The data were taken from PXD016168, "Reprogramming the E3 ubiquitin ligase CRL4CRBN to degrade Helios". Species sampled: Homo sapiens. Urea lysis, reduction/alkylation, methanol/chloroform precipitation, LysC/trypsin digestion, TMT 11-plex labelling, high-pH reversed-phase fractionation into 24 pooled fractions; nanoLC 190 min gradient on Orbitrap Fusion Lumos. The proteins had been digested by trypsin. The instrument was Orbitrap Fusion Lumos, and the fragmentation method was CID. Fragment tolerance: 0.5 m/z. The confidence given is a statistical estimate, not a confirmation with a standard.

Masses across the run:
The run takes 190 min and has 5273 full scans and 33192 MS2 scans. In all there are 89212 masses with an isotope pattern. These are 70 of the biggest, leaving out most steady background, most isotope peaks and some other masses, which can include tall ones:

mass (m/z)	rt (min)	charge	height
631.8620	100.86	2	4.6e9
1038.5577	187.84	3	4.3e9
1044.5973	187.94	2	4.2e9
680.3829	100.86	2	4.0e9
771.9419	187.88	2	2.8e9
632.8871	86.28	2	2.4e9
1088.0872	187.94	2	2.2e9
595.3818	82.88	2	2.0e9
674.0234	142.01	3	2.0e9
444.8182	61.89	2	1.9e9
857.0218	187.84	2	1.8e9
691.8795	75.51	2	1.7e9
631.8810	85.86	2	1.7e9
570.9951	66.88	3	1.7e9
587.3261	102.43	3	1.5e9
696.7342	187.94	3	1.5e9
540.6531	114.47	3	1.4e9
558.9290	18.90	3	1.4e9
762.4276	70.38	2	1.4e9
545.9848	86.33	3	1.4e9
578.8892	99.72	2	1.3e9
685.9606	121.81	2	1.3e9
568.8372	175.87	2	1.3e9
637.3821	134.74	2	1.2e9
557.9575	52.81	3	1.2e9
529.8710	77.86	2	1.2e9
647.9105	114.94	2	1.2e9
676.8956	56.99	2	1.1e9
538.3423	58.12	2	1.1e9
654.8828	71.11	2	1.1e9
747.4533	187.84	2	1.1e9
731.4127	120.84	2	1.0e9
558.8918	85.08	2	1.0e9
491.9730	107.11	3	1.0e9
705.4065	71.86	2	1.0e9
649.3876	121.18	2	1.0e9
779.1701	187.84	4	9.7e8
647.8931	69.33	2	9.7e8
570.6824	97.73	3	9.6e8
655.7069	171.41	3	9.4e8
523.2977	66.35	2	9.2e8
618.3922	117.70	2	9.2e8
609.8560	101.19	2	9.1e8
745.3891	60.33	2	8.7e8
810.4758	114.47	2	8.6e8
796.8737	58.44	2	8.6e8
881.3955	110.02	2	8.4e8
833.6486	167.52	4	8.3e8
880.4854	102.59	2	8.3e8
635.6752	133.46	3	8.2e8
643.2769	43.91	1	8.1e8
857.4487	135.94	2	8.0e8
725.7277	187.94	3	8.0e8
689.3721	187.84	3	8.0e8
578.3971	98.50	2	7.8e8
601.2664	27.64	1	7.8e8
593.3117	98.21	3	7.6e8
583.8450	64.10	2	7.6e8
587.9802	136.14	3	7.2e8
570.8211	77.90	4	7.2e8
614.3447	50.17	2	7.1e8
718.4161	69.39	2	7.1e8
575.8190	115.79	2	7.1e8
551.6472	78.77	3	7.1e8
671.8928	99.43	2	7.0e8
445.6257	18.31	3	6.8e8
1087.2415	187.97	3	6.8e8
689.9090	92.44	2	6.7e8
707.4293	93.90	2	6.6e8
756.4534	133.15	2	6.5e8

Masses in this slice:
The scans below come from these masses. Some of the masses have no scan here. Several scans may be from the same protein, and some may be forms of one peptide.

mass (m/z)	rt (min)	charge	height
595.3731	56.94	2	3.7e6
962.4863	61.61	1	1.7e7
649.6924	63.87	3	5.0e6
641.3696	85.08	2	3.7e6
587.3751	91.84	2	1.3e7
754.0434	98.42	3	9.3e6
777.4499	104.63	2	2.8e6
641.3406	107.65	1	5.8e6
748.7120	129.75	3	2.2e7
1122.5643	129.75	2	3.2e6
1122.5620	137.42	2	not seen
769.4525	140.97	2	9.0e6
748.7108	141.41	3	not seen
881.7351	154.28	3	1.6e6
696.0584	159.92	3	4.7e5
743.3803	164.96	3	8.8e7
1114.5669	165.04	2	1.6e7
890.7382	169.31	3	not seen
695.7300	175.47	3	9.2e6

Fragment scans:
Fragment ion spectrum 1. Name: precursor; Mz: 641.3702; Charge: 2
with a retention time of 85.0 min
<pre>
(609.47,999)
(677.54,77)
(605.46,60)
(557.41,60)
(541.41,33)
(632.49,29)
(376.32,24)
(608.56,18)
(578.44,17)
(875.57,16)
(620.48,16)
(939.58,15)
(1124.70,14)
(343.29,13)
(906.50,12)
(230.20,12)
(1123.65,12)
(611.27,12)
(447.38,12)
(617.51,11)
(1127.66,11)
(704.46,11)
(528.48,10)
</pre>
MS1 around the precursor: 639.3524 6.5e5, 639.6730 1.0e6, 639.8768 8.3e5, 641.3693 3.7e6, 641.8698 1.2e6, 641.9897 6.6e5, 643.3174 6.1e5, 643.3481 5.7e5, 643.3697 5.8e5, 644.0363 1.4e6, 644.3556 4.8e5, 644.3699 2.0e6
Interpreted peaks: 677.54 is y4, 605.46 is b3, 632.49 is p-H2O^2, 376.32 is y1, 578.44 is y3, 343.29 is b1, 906.50 is b6, 447.38 is y2, 704.46 is b4
Top hit: (tmt)-LM(ox)DVMAK(tmt) (90%)
Protein: Splicing factor 3A subunit 3 (SF3A3, Q12874)

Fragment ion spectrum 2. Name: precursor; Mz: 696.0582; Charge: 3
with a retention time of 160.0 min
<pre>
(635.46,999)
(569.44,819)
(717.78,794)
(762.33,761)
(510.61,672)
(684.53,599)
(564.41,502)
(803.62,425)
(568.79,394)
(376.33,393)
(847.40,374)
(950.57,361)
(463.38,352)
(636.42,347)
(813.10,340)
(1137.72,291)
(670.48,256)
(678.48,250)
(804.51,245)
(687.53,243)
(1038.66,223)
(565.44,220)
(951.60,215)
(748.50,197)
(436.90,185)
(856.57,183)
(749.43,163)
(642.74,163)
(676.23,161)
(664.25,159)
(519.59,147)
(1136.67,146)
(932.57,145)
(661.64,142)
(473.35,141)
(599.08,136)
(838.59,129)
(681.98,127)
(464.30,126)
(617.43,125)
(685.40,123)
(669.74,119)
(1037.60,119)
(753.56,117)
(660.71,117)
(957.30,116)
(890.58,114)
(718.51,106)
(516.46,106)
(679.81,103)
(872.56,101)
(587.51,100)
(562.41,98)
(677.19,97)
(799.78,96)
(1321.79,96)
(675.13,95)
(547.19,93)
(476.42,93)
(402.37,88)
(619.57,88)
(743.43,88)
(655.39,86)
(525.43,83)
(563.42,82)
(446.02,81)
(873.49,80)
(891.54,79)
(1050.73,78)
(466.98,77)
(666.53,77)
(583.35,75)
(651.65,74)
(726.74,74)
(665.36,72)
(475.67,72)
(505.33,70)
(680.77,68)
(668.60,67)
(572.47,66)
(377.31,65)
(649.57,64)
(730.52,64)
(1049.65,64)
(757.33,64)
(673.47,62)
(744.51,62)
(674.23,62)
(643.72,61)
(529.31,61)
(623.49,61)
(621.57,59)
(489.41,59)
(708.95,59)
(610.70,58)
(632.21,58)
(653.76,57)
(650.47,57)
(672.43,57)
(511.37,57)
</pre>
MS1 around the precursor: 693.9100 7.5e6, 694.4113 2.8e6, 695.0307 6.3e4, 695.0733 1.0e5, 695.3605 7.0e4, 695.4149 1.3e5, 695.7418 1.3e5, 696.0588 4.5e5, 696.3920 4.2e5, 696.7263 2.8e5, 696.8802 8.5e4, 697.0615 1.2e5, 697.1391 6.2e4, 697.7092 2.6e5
Interpreted peaks: 635.46 is y4, 762.33 is b12^2, 510.61 is b7-H2O^2, 564.41 is y3, 803.62 is b13-H2O^2 or b5, 568.79 is b8^2, 376.33 is y1, 950.57 is y7, 463.38 is y2, 636.42 is y4 M+1, 565.44 is y3 M+1, 951.60 is y7 M+1, 748.50 is y5, 642.74 is y10^2, 519.59 is b7^2, 1136.67 is b8, 599.08 is y9^2, 464.30 is y2 M+1, 617.43 is y4-H2O or b9-H2O^2, 1037.60 is b7, 890.58 is b6, 872.56 is b6-H2O, 562.41 is b3, 525.43 is y8^2, 377.31 is y1 M+1, 730.52 is y5-H2O, 1049.65 is y8, 673.47 is b4-NH3, 672.43 is b4-H2O
Top hit: (tmt)-GFQQISFVN(deam)SIATSK(tmt) (95%)
Protein: DNA topoisomerase 2-alpha (TOP2A, P11388)

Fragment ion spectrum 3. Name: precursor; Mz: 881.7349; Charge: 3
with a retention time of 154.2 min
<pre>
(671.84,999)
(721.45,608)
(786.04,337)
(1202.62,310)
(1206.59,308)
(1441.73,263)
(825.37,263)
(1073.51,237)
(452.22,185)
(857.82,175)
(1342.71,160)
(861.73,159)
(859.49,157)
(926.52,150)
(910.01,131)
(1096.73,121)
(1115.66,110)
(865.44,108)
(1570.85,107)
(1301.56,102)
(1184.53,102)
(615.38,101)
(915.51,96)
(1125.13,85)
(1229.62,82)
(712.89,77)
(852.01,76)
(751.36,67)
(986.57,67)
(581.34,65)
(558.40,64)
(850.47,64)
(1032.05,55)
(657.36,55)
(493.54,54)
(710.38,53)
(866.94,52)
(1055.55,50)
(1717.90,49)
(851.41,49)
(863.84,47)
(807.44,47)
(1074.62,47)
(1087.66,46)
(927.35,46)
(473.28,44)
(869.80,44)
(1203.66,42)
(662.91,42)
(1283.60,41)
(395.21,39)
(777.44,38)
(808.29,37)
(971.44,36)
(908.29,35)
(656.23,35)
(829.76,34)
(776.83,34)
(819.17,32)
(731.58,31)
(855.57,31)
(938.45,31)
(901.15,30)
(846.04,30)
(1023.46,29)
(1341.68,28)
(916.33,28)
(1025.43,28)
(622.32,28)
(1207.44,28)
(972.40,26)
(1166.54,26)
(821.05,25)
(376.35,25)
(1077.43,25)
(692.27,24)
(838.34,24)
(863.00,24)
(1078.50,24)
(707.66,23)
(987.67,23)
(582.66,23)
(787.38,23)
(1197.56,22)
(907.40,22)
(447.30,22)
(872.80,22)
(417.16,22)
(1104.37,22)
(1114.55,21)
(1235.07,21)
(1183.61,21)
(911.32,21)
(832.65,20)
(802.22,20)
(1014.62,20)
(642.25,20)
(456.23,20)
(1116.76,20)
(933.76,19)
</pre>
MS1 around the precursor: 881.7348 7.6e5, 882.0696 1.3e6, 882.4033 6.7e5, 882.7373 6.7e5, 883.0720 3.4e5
Interpreted peaks: 671.84 is b10^2, 721.45 is b11^2, 786.04 is b12^2, 1202.62 is y10, 1206.59 is b19^2, 1441.73 is b11, 825.37 is y7, 1073.51 is y9, 452.22 is y4, 1342.71 is b10, 859.49 is b13^2, 926.52 is y8, 910.01 is b14^2, 1096.73 is b17^2, 1115.66 is b8, 1570.85 is b12, 1301.56 is y11, 1184.53 is y10-H2O, 615.38 is b9^2, 915.51 is b6, 1125.13 is b18^2, 1229.62 is b9, 986.57 is b7, 581.34 is y5, 1032.05 is b16^2, 657.36 is b4, 710.38 is y6, 1055.55 is y9-H2O, 1717.90 is b13, 807.44 is y7-H2O, 1074.62 is y9 M+1, 927.35 is y8 M+1, 473.28 is b2, 1203.66 is y10 M+1, 1283.60 is y11-H2O, 395.21 is y3, 916.33 is b6 M+1, 987.67 is b7 M+1, 1235.07 is b20^2, 1116.76 is b8 M+1
Top hit: (tmt)-ENPSEEAQ(deam)NLVEFTDEEGYGR (65%); or (tmt)-ENPSEEAQN(deam)LVEFTDEEGYGR (30%)
Protein: Splicing factor 3A subunit 3 (SF3A3, Q12874)

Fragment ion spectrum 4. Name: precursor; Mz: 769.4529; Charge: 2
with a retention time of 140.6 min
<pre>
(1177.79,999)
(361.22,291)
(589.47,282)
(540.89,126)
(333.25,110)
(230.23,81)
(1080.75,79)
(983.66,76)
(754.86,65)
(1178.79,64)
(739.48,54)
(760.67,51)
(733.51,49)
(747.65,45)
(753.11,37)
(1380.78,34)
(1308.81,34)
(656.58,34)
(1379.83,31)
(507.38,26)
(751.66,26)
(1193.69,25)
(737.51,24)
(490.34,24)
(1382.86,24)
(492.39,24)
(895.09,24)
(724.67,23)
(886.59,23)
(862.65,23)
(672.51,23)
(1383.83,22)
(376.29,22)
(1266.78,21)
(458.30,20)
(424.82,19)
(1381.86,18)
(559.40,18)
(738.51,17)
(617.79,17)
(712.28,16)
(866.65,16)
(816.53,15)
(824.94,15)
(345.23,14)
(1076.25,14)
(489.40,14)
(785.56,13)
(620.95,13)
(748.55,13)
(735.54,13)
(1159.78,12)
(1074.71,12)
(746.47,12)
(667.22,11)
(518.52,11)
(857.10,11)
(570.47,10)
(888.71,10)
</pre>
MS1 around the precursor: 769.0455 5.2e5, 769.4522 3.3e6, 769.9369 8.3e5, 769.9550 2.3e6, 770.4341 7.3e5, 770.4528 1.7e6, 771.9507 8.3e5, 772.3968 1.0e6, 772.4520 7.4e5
Interpreted peaks: 1177.79 is y11, 361.22 is b1, 589.47 is y11^2, 540.89 is y10^2, 333.25 is a1, 1080.75 is y10, 983.66 is y9, 1178.79 is y11 M+1, 760.67 is p-H2O^2, 492.39 is y9^2, 886.59 is y8, 672.51 is y6, 1266.78 is b10, 559.40 is y5
Top hit: (tmt)-MPPPTILSTVPR (99%)
Protein: INO80 complex subunit E (INO80E, Q8NBZ0)

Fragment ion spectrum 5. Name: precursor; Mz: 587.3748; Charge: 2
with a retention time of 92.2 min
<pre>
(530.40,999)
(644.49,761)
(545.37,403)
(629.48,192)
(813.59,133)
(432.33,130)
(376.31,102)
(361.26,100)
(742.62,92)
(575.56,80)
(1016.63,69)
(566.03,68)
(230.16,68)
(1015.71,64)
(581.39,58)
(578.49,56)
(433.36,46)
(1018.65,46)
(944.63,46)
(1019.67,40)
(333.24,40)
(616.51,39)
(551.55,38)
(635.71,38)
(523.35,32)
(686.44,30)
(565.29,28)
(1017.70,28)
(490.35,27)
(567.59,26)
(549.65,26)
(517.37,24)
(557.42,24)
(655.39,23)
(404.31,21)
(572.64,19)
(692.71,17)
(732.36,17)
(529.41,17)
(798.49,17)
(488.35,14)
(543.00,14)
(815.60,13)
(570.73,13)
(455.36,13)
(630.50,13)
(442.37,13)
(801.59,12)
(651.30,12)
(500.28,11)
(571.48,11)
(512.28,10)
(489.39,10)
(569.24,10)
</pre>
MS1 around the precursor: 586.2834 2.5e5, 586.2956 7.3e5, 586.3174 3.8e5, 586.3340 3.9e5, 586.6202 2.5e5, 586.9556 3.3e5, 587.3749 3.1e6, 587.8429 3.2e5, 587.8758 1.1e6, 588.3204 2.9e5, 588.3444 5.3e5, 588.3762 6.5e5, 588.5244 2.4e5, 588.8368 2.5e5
Interpreted peaks: 530.40 is y3, 644.49 is b4, 545.37 is b3, 629.48 is y4, 813.59 is y6, 432.33 is b2, 376.31 is y1, 361.26 is b1, 742.62 is y5, 578.49 is p-H2O^2, 433.36 is y2, 333.24 is a1, 616.51 is a4, 517.37 is a3, 404.31 is a2, 798.49 is b6, 630.50 is y4 M+1
Top hit: (tmt)-MALVPGK(tmt) (99%)
Protein: Leucine--tRNA ligase, mitochondrial (LARS2, Q15031)

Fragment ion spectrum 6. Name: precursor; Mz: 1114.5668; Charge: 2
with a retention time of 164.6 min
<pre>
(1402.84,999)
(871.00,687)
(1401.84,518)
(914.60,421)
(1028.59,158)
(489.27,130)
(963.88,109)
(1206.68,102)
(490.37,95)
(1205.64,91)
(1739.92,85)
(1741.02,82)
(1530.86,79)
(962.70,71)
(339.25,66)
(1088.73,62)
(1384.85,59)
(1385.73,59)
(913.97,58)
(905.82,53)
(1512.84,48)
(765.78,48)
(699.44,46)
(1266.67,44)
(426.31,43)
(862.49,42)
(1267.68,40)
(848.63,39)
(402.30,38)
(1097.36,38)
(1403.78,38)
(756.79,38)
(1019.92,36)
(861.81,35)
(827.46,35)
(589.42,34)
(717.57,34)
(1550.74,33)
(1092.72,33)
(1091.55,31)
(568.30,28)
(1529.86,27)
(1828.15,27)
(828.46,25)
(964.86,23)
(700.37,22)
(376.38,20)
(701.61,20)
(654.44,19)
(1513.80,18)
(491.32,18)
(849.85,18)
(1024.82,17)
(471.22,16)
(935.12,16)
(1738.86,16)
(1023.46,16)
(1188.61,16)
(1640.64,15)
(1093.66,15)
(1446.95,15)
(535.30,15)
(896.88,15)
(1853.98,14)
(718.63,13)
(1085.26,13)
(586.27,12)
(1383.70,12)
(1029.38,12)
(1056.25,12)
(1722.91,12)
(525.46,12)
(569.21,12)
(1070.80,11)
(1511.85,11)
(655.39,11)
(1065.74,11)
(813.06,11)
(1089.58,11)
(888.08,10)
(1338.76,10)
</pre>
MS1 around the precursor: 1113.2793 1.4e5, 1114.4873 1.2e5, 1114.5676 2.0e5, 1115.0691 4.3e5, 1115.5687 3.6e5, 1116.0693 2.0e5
Interpreted peaks: 1401.84 is y10, 489.27 is b4, 963.88 is y15^2, 490.37 is y2, 1205.64 is y8, 1739.92 is y13, 1741.02 is y13 M+1, 962.70 is y6, 1384.85 is y10-NH3, 1385.73 is y10-NH3 M+1, 913.97 is y14^2, 1512.84 is y11-NH3, 699.44 is b6, 1266.67 is b11, 1267.68 is b11 M+1, 848.63 is y5, 402.30 is b3, 827.46 is b7, 589.42 is y3, 717.57 is y4, 1091.55 is y7, 568.30 is b5-H2O, 1529.86 is y11, 700.37 is b6 M+1, 376.38 is y1, 1513.80 is y11-NH3 M+1, 491.32 is y2 M+1, 1738.86 is b15, 718.63 is y4 M+1, 569.21 is b5-H2O M+1
Top hit: (ac)-MEVSPLQPVNENMQVNK(tmt) (99%)
Protein: DNA topoisomerase 2-alpha (TOP2A, P11388)

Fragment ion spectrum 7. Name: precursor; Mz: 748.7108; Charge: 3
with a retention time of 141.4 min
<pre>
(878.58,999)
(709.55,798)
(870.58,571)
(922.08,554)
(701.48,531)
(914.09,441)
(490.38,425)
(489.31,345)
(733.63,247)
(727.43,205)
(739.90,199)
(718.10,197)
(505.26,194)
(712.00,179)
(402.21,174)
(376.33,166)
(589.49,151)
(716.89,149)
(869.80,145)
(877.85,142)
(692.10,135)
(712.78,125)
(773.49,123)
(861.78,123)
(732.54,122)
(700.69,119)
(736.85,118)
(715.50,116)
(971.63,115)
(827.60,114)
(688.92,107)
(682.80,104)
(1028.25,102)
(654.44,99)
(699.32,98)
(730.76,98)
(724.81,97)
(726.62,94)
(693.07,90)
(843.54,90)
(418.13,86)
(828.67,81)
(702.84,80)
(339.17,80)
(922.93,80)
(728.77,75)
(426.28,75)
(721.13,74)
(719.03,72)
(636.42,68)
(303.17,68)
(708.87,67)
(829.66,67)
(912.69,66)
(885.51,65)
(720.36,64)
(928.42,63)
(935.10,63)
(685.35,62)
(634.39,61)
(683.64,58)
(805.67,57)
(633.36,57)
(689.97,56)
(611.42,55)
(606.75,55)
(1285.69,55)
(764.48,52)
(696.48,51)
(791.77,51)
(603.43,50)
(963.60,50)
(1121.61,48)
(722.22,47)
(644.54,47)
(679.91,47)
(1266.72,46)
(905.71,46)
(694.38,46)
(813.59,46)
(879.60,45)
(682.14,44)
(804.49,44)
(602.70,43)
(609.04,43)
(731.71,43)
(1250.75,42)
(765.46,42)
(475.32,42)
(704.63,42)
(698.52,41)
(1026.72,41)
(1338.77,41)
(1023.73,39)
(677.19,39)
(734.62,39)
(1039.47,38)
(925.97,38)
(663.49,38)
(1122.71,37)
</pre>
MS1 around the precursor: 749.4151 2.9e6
Relative to scan 6, the neutral mass is about 15.99 Da heavier. Shared peaks include that scan's b3, b4, b6, b11, y1, y2 and y3. Shifted by that mass, divided by the ion's charge: that scan's y14^2 to 922.08, y15^2 to 971.63.
Interpreted peaks: 878.58 is y13^2, 709.55 is y10^2, 922.08 is y14^2, 490.38 is y2, 489.31 is b4, 402.21 is b3, 376.33 is y1, 589.49 is y3, 773.49 is y11^2, 971.63 is y15^2, 699.32 is b6, 303.17 is b2, 935.10 is b16^2, 611.42 is y8^2, 1266.72 is b11
Top hit: (ac)-MEVSPLQPVNENM(ox)QVNK(tmt) (75%); or (ac)-M(ox)EVSPLQPVNENMQVNK(tmt) (25%)
Protein: DNA topoisomerase 2-alpha (TOP2A, P11388)

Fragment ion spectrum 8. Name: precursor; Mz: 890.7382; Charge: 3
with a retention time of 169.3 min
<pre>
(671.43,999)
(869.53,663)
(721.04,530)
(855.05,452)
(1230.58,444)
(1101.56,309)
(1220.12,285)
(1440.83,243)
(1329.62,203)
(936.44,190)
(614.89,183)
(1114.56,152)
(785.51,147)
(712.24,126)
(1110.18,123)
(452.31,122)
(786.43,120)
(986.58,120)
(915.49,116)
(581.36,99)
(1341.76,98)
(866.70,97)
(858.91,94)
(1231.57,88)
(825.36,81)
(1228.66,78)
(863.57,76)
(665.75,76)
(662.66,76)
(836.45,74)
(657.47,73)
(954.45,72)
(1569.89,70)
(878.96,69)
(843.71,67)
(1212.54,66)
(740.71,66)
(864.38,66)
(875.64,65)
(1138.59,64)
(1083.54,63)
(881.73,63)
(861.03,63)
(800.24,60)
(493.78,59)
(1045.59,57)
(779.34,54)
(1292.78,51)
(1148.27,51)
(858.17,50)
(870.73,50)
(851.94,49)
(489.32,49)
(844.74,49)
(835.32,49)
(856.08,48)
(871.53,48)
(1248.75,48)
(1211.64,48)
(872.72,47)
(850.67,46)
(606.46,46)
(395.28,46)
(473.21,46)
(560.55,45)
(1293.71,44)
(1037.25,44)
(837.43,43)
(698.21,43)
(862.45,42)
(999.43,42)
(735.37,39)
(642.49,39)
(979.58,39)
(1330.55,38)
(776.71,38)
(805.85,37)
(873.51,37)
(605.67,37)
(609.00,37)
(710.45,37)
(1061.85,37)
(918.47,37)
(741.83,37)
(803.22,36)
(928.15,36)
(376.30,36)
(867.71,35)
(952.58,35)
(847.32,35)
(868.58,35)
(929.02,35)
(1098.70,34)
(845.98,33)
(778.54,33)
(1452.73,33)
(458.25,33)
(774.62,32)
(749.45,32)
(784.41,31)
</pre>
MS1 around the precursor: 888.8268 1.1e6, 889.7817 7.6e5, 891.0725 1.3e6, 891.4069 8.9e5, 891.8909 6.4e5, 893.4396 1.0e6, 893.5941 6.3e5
Interpreted peaks: 671.43 is b10^2, 869.53 is y15-H2O^2, 721.04 is b11^2, 1230.58 is y10, 1101.56 is y9, 1220.12 is b19^2, 1440.83 is b11, 1329.62 is y11, 936.44 is y8-H2O, 614.89 is b9^2, 1114.56 is b8, 785.51 is b12^2, 1110.18 is b17^2, 452.31 is y4, 986.58 is b7, 915.49 is b6, 581.36 is y5, 1341.76 is b10, 858.91 is b13^2, 1231.57 is y10 M+1, 825.36 is y7, 1228.66 is b9, 657.47 is b4, 954.45 is y8, 1569.89 is b12, 1138.59 is b18^2, 1083.54 is y9-H2O, 1045.59 is b16^2, 395.28 is y3, 1330.55 is y11 M+1, 710.45 is y6
Top hit: (tmt)-ENPSEEAQNLVEFT(fo)DEEGYGR (90%)
Protein: Splicing factor 3A subunit 3 (SF3A3, Q12874)

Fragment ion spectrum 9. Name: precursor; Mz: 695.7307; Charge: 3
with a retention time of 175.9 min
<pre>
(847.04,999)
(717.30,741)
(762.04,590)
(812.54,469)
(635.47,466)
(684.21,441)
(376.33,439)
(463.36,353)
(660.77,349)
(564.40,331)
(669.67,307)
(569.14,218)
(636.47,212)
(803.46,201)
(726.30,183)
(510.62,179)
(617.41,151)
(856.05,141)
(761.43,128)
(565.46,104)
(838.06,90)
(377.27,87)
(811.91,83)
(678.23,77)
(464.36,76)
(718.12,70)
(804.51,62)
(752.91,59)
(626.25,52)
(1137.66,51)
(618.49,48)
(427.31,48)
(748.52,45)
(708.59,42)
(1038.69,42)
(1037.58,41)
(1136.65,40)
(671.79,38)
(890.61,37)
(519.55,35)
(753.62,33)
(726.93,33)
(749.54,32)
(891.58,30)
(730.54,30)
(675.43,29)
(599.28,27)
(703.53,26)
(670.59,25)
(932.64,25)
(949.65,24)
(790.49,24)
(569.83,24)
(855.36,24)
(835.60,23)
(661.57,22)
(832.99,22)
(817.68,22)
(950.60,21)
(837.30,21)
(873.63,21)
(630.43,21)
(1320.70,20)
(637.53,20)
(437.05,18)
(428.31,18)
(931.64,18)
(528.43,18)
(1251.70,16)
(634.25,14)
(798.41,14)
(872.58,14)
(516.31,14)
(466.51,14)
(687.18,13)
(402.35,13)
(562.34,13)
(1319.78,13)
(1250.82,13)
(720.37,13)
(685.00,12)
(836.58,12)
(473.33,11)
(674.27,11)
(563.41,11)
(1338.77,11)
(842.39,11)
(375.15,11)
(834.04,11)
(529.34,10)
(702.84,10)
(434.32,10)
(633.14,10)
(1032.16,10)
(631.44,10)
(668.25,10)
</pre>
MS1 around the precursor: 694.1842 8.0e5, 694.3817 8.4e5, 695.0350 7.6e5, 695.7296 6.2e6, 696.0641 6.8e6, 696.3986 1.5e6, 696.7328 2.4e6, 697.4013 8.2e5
Compared with scan 2, the neutral mass is about 0.98 Da lighter. Shared peaks include that scan's b7, b8, b8^2, y1, y2, y3, y4 and y5.
Interpreted peaks: 635.47 is y4, 376.33 is y1, 463.36 is y2, 564.40 is y3, 669.67 is b10^2, 569.14 is b8^2, 636.47 is y4 M+1, 803.46 is b5, 726.30 is b11^2, 510.62 is b7-H2O^2, 761.43 is b12^2, 565.46 is y3 M+1, 377.27 is y1 M+1, 811.91 is b13^2, 464.36 is y2 M+1, 804.51 is b5 M+1, 748.52 is y5, 1037.58 is b7, 1136.65 is b8, 890.61 is b6, 730.54 is y5-H2O, 949.65 is y7, 835.60 is y6, 1320.70 is b10-NH3, 836.58 is y6 M+1
Top hit: (tmt)-GFQQISFVNSIATSK(tmt) (99%)
Protein: DNA topoisomerase 2-alpha (TOP2A, P11388)

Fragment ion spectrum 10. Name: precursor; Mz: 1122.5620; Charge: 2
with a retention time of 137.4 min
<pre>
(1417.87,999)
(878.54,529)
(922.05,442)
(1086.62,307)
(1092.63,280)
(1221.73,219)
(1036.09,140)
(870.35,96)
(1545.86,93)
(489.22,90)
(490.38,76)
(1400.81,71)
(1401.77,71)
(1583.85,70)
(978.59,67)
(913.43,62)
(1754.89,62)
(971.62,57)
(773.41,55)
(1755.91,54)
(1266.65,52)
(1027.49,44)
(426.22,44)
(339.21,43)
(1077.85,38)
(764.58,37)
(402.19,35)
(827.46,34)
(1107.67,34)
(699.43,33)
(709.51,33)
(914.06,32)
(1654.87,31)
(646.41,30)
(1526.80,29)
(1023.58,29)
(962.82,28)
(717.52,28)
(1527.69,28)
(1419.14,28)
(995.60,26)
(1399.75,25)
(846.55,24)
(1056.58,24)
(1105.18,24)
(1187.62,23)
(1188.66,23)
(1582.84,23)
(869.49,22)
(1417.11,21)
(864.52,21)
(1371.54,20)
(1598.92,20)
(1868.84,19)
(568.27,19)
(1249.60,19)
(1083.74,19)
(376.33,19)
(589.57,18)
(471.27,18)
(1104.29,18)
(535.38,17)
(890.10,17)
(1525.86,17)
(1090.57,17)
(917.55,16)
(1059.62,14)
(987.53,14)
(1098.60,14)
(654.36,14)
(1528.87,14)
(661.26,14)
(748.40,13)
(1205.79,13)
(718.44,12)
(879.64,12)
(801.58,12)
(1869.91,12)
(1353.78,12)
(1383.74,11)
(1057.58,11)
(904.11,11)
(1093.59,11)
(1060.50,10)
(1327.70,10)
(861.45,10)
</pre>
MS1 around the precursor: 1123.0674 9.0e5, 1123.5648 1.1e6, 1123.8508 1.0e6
Compared with scan 6, this peptide measures about 15.99 Da heavier. Recurring here: that scan's b3, b4, b6, b7, b11, y1, y2 and y4. Moved by the same mass: scan 6's b15 to 1754.89, y5 to 864.52, y6 to 978.59, y7 to 1107.67, y8 to 1221.73.
Interpreted peaks: 1417.87 is y10, 878.54 is y13^2, 922.05 is y14^2, 1221.73 is y8, 1036.09 is y16^2, 1545.86 is y11, 489.22 is b4, 490.38 is y2, 1400.81 is y10-NH3, 1401.77 is y10-NH3 M+1, 978.59 is y6, 1754.89 is b15, 971.62 is y15^2, 773.41 is y11^2, 1266.65 is b11, 402.19 is b3, 827.46 is b7, 1107.67 is y7, 699.43 is b6, 709.51 is y10^2, 1023.58 is b9, 717.52 is y4, 995.60 is a9, 1399.75 is y10-H2O, 846.55 is y5-H2O, 864.52 is y5, 376.33 is y1, 471.27 is b4-H2O, 718.44 is y4 M+1
Top hit: (ac)-MEVSPLQPVNENM(ox)QVNK(tmt) (99%)
Protein: DNA topoisomerase 2-alpha (TOP2A, P11388)

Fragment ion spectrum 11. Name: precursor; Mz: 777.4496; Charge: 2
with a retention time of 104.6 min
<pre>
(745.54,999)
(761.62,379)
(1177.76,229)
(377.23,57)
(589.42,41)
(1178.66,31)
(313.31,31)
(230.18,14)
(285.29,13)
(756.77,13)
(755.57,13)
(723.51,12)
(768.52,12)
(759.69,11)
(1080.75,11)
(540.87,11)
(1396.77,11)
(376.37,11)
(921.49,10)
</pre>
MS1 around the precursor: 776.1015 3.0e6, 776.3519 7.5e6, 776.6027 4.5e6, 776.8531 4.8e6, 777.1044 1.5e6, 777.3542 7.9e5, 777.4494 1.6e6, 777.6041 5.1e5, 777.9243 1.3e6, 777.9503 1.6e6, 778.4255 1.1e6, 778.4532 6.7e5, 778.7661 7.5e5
Relative to scan 4, the neutral mass is about 15.99 Da heavier. Recurring here: scan 4's y11 and y11^2. Moved by the same mass: scan 4's b1 to 377.23.
Interpreted peaks: 1177.76 is y11, 377.23 is b1, 589.42 is y11^2, 1178.66 is y11 M+1
Top hit: (tmt)-M(ox)PPPTILSTVPR (60%)
Protein: INO80 complex subunit E (INO80E, Q8NBZ0), if the peptide is right

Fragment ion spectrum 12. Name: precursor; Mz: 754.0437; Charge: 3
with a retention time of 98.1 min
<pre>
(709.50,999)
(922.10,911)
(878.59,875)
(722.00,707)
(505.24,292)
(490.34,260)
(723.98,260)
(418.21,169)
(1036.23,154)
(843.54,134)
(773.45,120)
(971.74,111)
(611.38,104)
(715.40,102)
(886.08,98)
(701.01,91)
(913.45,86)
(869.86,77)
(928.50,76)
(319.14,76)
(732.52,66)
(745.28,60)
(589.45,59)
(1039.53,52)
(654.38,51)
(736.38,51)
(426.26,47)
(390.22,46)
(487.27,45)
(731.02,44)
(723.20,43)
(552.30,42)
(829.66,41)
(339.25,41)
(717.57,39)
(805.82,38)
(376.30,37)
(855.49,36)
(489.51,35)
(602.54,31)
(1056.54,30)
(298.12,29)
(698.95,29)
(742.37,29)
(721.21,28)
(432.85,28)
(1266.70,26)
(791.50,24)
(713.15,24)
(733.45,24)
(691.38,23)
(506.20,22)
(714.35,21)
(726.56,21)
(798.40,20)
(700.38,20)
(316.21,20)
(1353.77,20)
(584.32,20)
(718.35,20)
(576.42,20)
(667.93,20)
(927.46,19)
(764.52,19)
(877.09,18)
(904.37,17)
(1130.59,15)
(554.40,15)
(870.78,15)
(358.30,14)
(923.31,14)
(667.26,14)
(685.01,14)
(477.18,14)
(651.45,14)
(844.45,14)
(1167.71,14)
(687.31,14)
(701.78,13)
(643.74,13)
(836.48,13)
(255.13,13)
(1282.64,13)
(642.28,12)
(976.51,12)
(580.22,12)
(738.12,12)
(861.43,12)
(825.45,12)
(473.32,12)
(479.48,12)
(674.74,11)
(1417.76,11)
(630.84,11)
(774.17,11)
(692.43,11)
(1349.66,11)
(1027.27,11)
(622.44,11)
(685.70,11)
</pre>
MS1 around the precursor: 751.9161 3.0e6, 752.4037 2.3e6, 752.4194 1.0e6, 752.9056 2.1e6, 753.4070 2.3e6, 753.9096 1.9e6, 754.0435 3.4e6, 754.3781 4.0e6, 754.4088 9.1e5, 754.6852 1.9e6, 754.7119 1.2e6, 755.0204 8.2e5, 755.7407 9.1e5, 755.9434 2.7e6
Against scan 10, this peptide measures about 16.00 Da heavier. Shared peaks include scan 10's y2, y4, y10^2, y11^2, y13^2, y14^2, y15^2 and y16^2. Moved by the same mass: scan 10's b3 to 418.21, b4 to 505.24, b6 to 715.40, b7 to 843.54, b9 to 1039.53.
Interpreted peaks: 709.50 is y10^2, 922.10 is y14^2, 878.59 is y13^2, 505.24 is b4, 490.34 is y2, 418.21 is b3, 1036.23 is y16^2, 843.54 is b7, 773.45 is y11^2, 971.74 is y15^2, 611.38 is y8^2, 715.40 is b6, 886.08 is b15^2, 913.45 is y14-NH3^2 or y14-H2O^2, 319.14 is b2, 589.45 is y3, 1039.53 is b9, 390.22 is a3, 487.27 is b4-H2O, 717.57 is y4, 376.30 is y1, 698.95 is b12^2, 432.85 is y5^2, 506.20 is b4 M+1, 844.45 is b7 M+1
Top hit: (ac)-M(ox)EVSPLQPVNENM(ox)QVNK(tmt) (99%)
Protein: DNA topoisomerase 2-alpha (TOP2A, P11388)

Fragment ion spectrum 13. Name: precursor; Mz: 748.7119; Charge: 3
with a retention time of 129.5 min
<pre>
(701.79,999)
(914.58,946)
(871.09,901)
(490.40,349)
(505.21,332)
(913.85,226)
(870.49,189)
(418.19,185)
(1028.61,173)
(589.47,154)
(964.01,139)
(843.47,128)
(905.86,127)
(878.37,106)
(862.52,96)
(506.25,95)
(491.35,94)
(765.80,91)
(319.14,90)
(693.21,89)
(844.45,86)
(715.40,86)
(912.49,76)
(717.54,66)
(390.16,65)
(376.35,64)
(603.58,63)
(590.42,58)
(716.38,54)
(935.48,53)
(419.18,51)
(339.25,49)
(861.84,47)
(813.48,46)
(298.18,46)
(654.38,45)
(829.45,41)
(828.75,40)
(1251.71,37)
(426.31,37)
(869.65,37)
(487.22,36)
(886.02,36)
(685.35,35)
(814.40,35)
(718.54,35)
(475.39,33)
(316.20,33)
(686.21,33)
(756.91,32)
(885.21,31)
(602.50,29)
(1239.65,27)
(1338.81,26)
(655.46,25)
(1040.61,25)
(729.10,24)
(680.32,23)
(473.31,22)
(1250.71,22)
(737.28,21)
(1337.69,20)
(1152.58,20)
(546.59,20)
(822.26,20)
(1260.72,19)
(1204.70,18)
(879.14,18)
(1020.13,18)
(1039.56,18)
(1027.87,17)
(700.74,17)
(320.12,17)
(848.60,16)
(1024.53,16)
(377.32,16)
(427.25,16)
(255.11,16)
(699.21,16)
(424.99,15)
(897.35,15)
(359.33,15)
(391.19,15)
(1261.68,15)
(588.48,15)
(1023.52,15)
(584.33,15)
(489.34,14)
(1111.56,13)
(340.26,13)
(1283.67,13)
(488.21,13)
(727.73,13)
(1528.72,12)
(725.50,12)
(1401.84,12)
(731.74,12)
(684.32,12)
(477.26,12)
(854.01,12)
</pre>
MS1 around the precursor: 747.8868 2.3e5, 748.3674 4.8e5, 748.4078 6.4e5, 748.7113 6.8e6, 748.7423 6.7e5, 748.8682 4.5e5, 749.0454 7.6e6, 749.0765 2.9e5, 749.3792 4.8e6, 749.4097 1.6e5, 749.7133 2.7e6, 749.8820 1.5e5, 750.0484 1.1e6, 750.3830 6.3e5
Same neutral mass as scan 10, at another charge, but 8 min earlier. A modification may sit on another residue here, which would move the fragments between the two sites. Shared peaks include scan 10's y1, y2 and y4.
Interpreted peaks: 701.79 is y10^2, 490.40 is y2, 505.21 is b4, 913.85 is y14^2, 870.49 is y13^2, 418.19 is b3, 589.47 is y3, 964.01 is y15^2, 843.47 is b7, 878.37 is b15^2, 506.25 is b4 M+1, 491.35 is y2 M+1, 765.80 is y11^2, 319.14 is b2, 844.45 is b7 M+1, 715.40 is b6, 717.54 is y4, 390.16 is a3, 376.35 is y1, 603.58 is y8^2, 590.42 is y3 M+1, 419.18 is b3 M+1, 487.22 is b4-H2O, 718.54 is y4 M+1, 473.31 is y2-NH3, 1039.56 is b9, 377.32 is y1 M+1, 488.21 is b4-H2O M+1, 1401.84 is y10
Top hit: (ac)-M(ox)EVSPLQPVNENMQVNK(tmt) (99%)
Protein: DNA topoisomerase 2-alpha (TOP2A, P11388)

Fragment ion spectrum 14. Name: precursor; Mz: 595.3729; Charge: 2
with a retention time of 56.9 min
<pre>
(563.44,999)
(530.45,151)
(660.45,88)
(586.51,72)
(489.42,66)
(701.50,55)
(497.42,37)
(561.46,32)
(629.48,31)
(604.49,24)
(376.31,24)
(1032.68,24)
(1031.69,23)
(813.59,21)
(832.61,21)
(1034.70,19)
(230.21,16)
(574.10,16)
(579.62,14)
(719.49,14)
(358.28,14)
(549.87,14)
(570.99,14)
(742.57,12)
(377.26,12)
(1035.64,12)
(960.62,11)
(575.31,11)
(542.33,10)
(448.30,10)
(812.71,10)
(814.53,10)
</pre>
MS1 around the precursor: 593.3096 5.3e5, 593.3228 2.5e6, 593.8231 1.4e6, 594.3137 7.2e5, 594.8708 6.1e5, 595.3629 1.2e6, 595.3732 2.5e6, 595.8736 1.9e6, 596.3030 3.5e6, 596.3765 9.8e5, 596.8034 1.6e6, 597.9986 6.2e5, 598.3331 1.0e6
Relative to scan 5, the neutral mass is about 16.00 Da heavier. Recurring here: scan 5's y1, y3, y4 and y6. Moved by the same mass: scan 5's b2 to 448.30, b3 to 561.46, b4 to 660.45.
Interpreted peaks: 530.45 is y3, 660.45 is b4, 586.51 is p-H2O^2, 561.46 is b3, 629.48 is y4, 376.31 is y1, 813.59 is y6, 448.30 is b2
Top hit: (tmt)-M(ox)ALVPGK(tmt) (99%)
Protein: Leucine--tRNA ligase, mitochondrial (LARS2, Q15031)

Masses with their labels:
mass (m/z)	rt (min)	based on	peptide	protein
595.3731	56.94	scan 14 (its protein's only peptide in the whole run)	(tmt)-M(ox)ALVPGK(tmt)	LARS2 (rests on one peptide)
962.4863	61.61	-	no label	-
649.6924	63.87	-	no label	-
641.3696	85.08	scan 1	(tmt)-LM(ox)DVMAK(tmt)	SF3A3
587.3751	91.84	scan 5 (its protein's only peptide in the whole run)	(tmt)-MALVPGK(tmt)	LARS2 (rests on one peptide)
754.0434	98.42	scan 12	(ac)-M(ox)EVSPLQPVNENM(ox)QVNK(tmt)	TOP2A
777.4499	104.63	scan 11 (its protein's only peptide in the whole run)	(tmt)-M(ox)PPPTILSTVPR (uncertain)	INO80E, if the peptide is right (rests on one peptide)
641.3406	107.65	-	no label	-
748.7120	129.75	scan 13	(ac)-M(ox)EVSPLQPVNENMQVNK(tmt)	TOP2A
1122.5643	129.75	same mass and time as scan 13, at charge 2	(ac)-M(ox)EVSPLQPVNENMQVNK(tmt)	TOP2A
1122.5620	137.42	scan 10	(ac)-MEVSPLQPVNENM(ox)QVNK(tmt)	TOP2A
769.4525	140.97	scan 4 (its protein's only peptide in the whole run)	(tmt)-MPPPTILSTVPR	INO80E (rests on one peptide)
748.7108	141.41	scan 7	(ac)-MEVSPLQPVNENM(ox)QVNK(tmt) (site uncertain)	TOP2A
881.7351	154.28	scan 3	(tmt)-ENPSEEAQ(deam)NLVEFTDEEGYGR (site uncertain)	SF3A3
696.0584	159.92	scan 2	(tmt)-GFQQISFVN(deam)SIATSK(tmt)	TOP2A
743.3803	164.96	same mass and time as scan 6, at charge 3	(ac)-MEVSPLQPVNENMQVNK(tmt)	TOP2A
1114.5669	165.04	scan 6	(ac)-MEVSPLQPVNENMQVNK(tmt)	TOP2A
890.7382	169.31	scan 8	(tmt)-ENPSEEAQNLVEFT(fo)DEEGYGR	SF3A3
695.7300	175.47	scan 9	(tmt)-GFQQISFVNSIATSK(tmt)	TOP2A

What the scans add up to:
- Scans 1, 3 and 8: 2 peptides of Splicing factor 3A subunit 3 (SF3A3, Q12874). These scans cover residues 18-24 and 118-138 of its 501 residues.
- Scans 2, 6, 7, 9, 10, 12 and 13: 2 peptides of DNA topoisomerase 2-alpha (TOP2A, P11388). These scans cover residues 1-17 and 307-321 of its 1531 residues.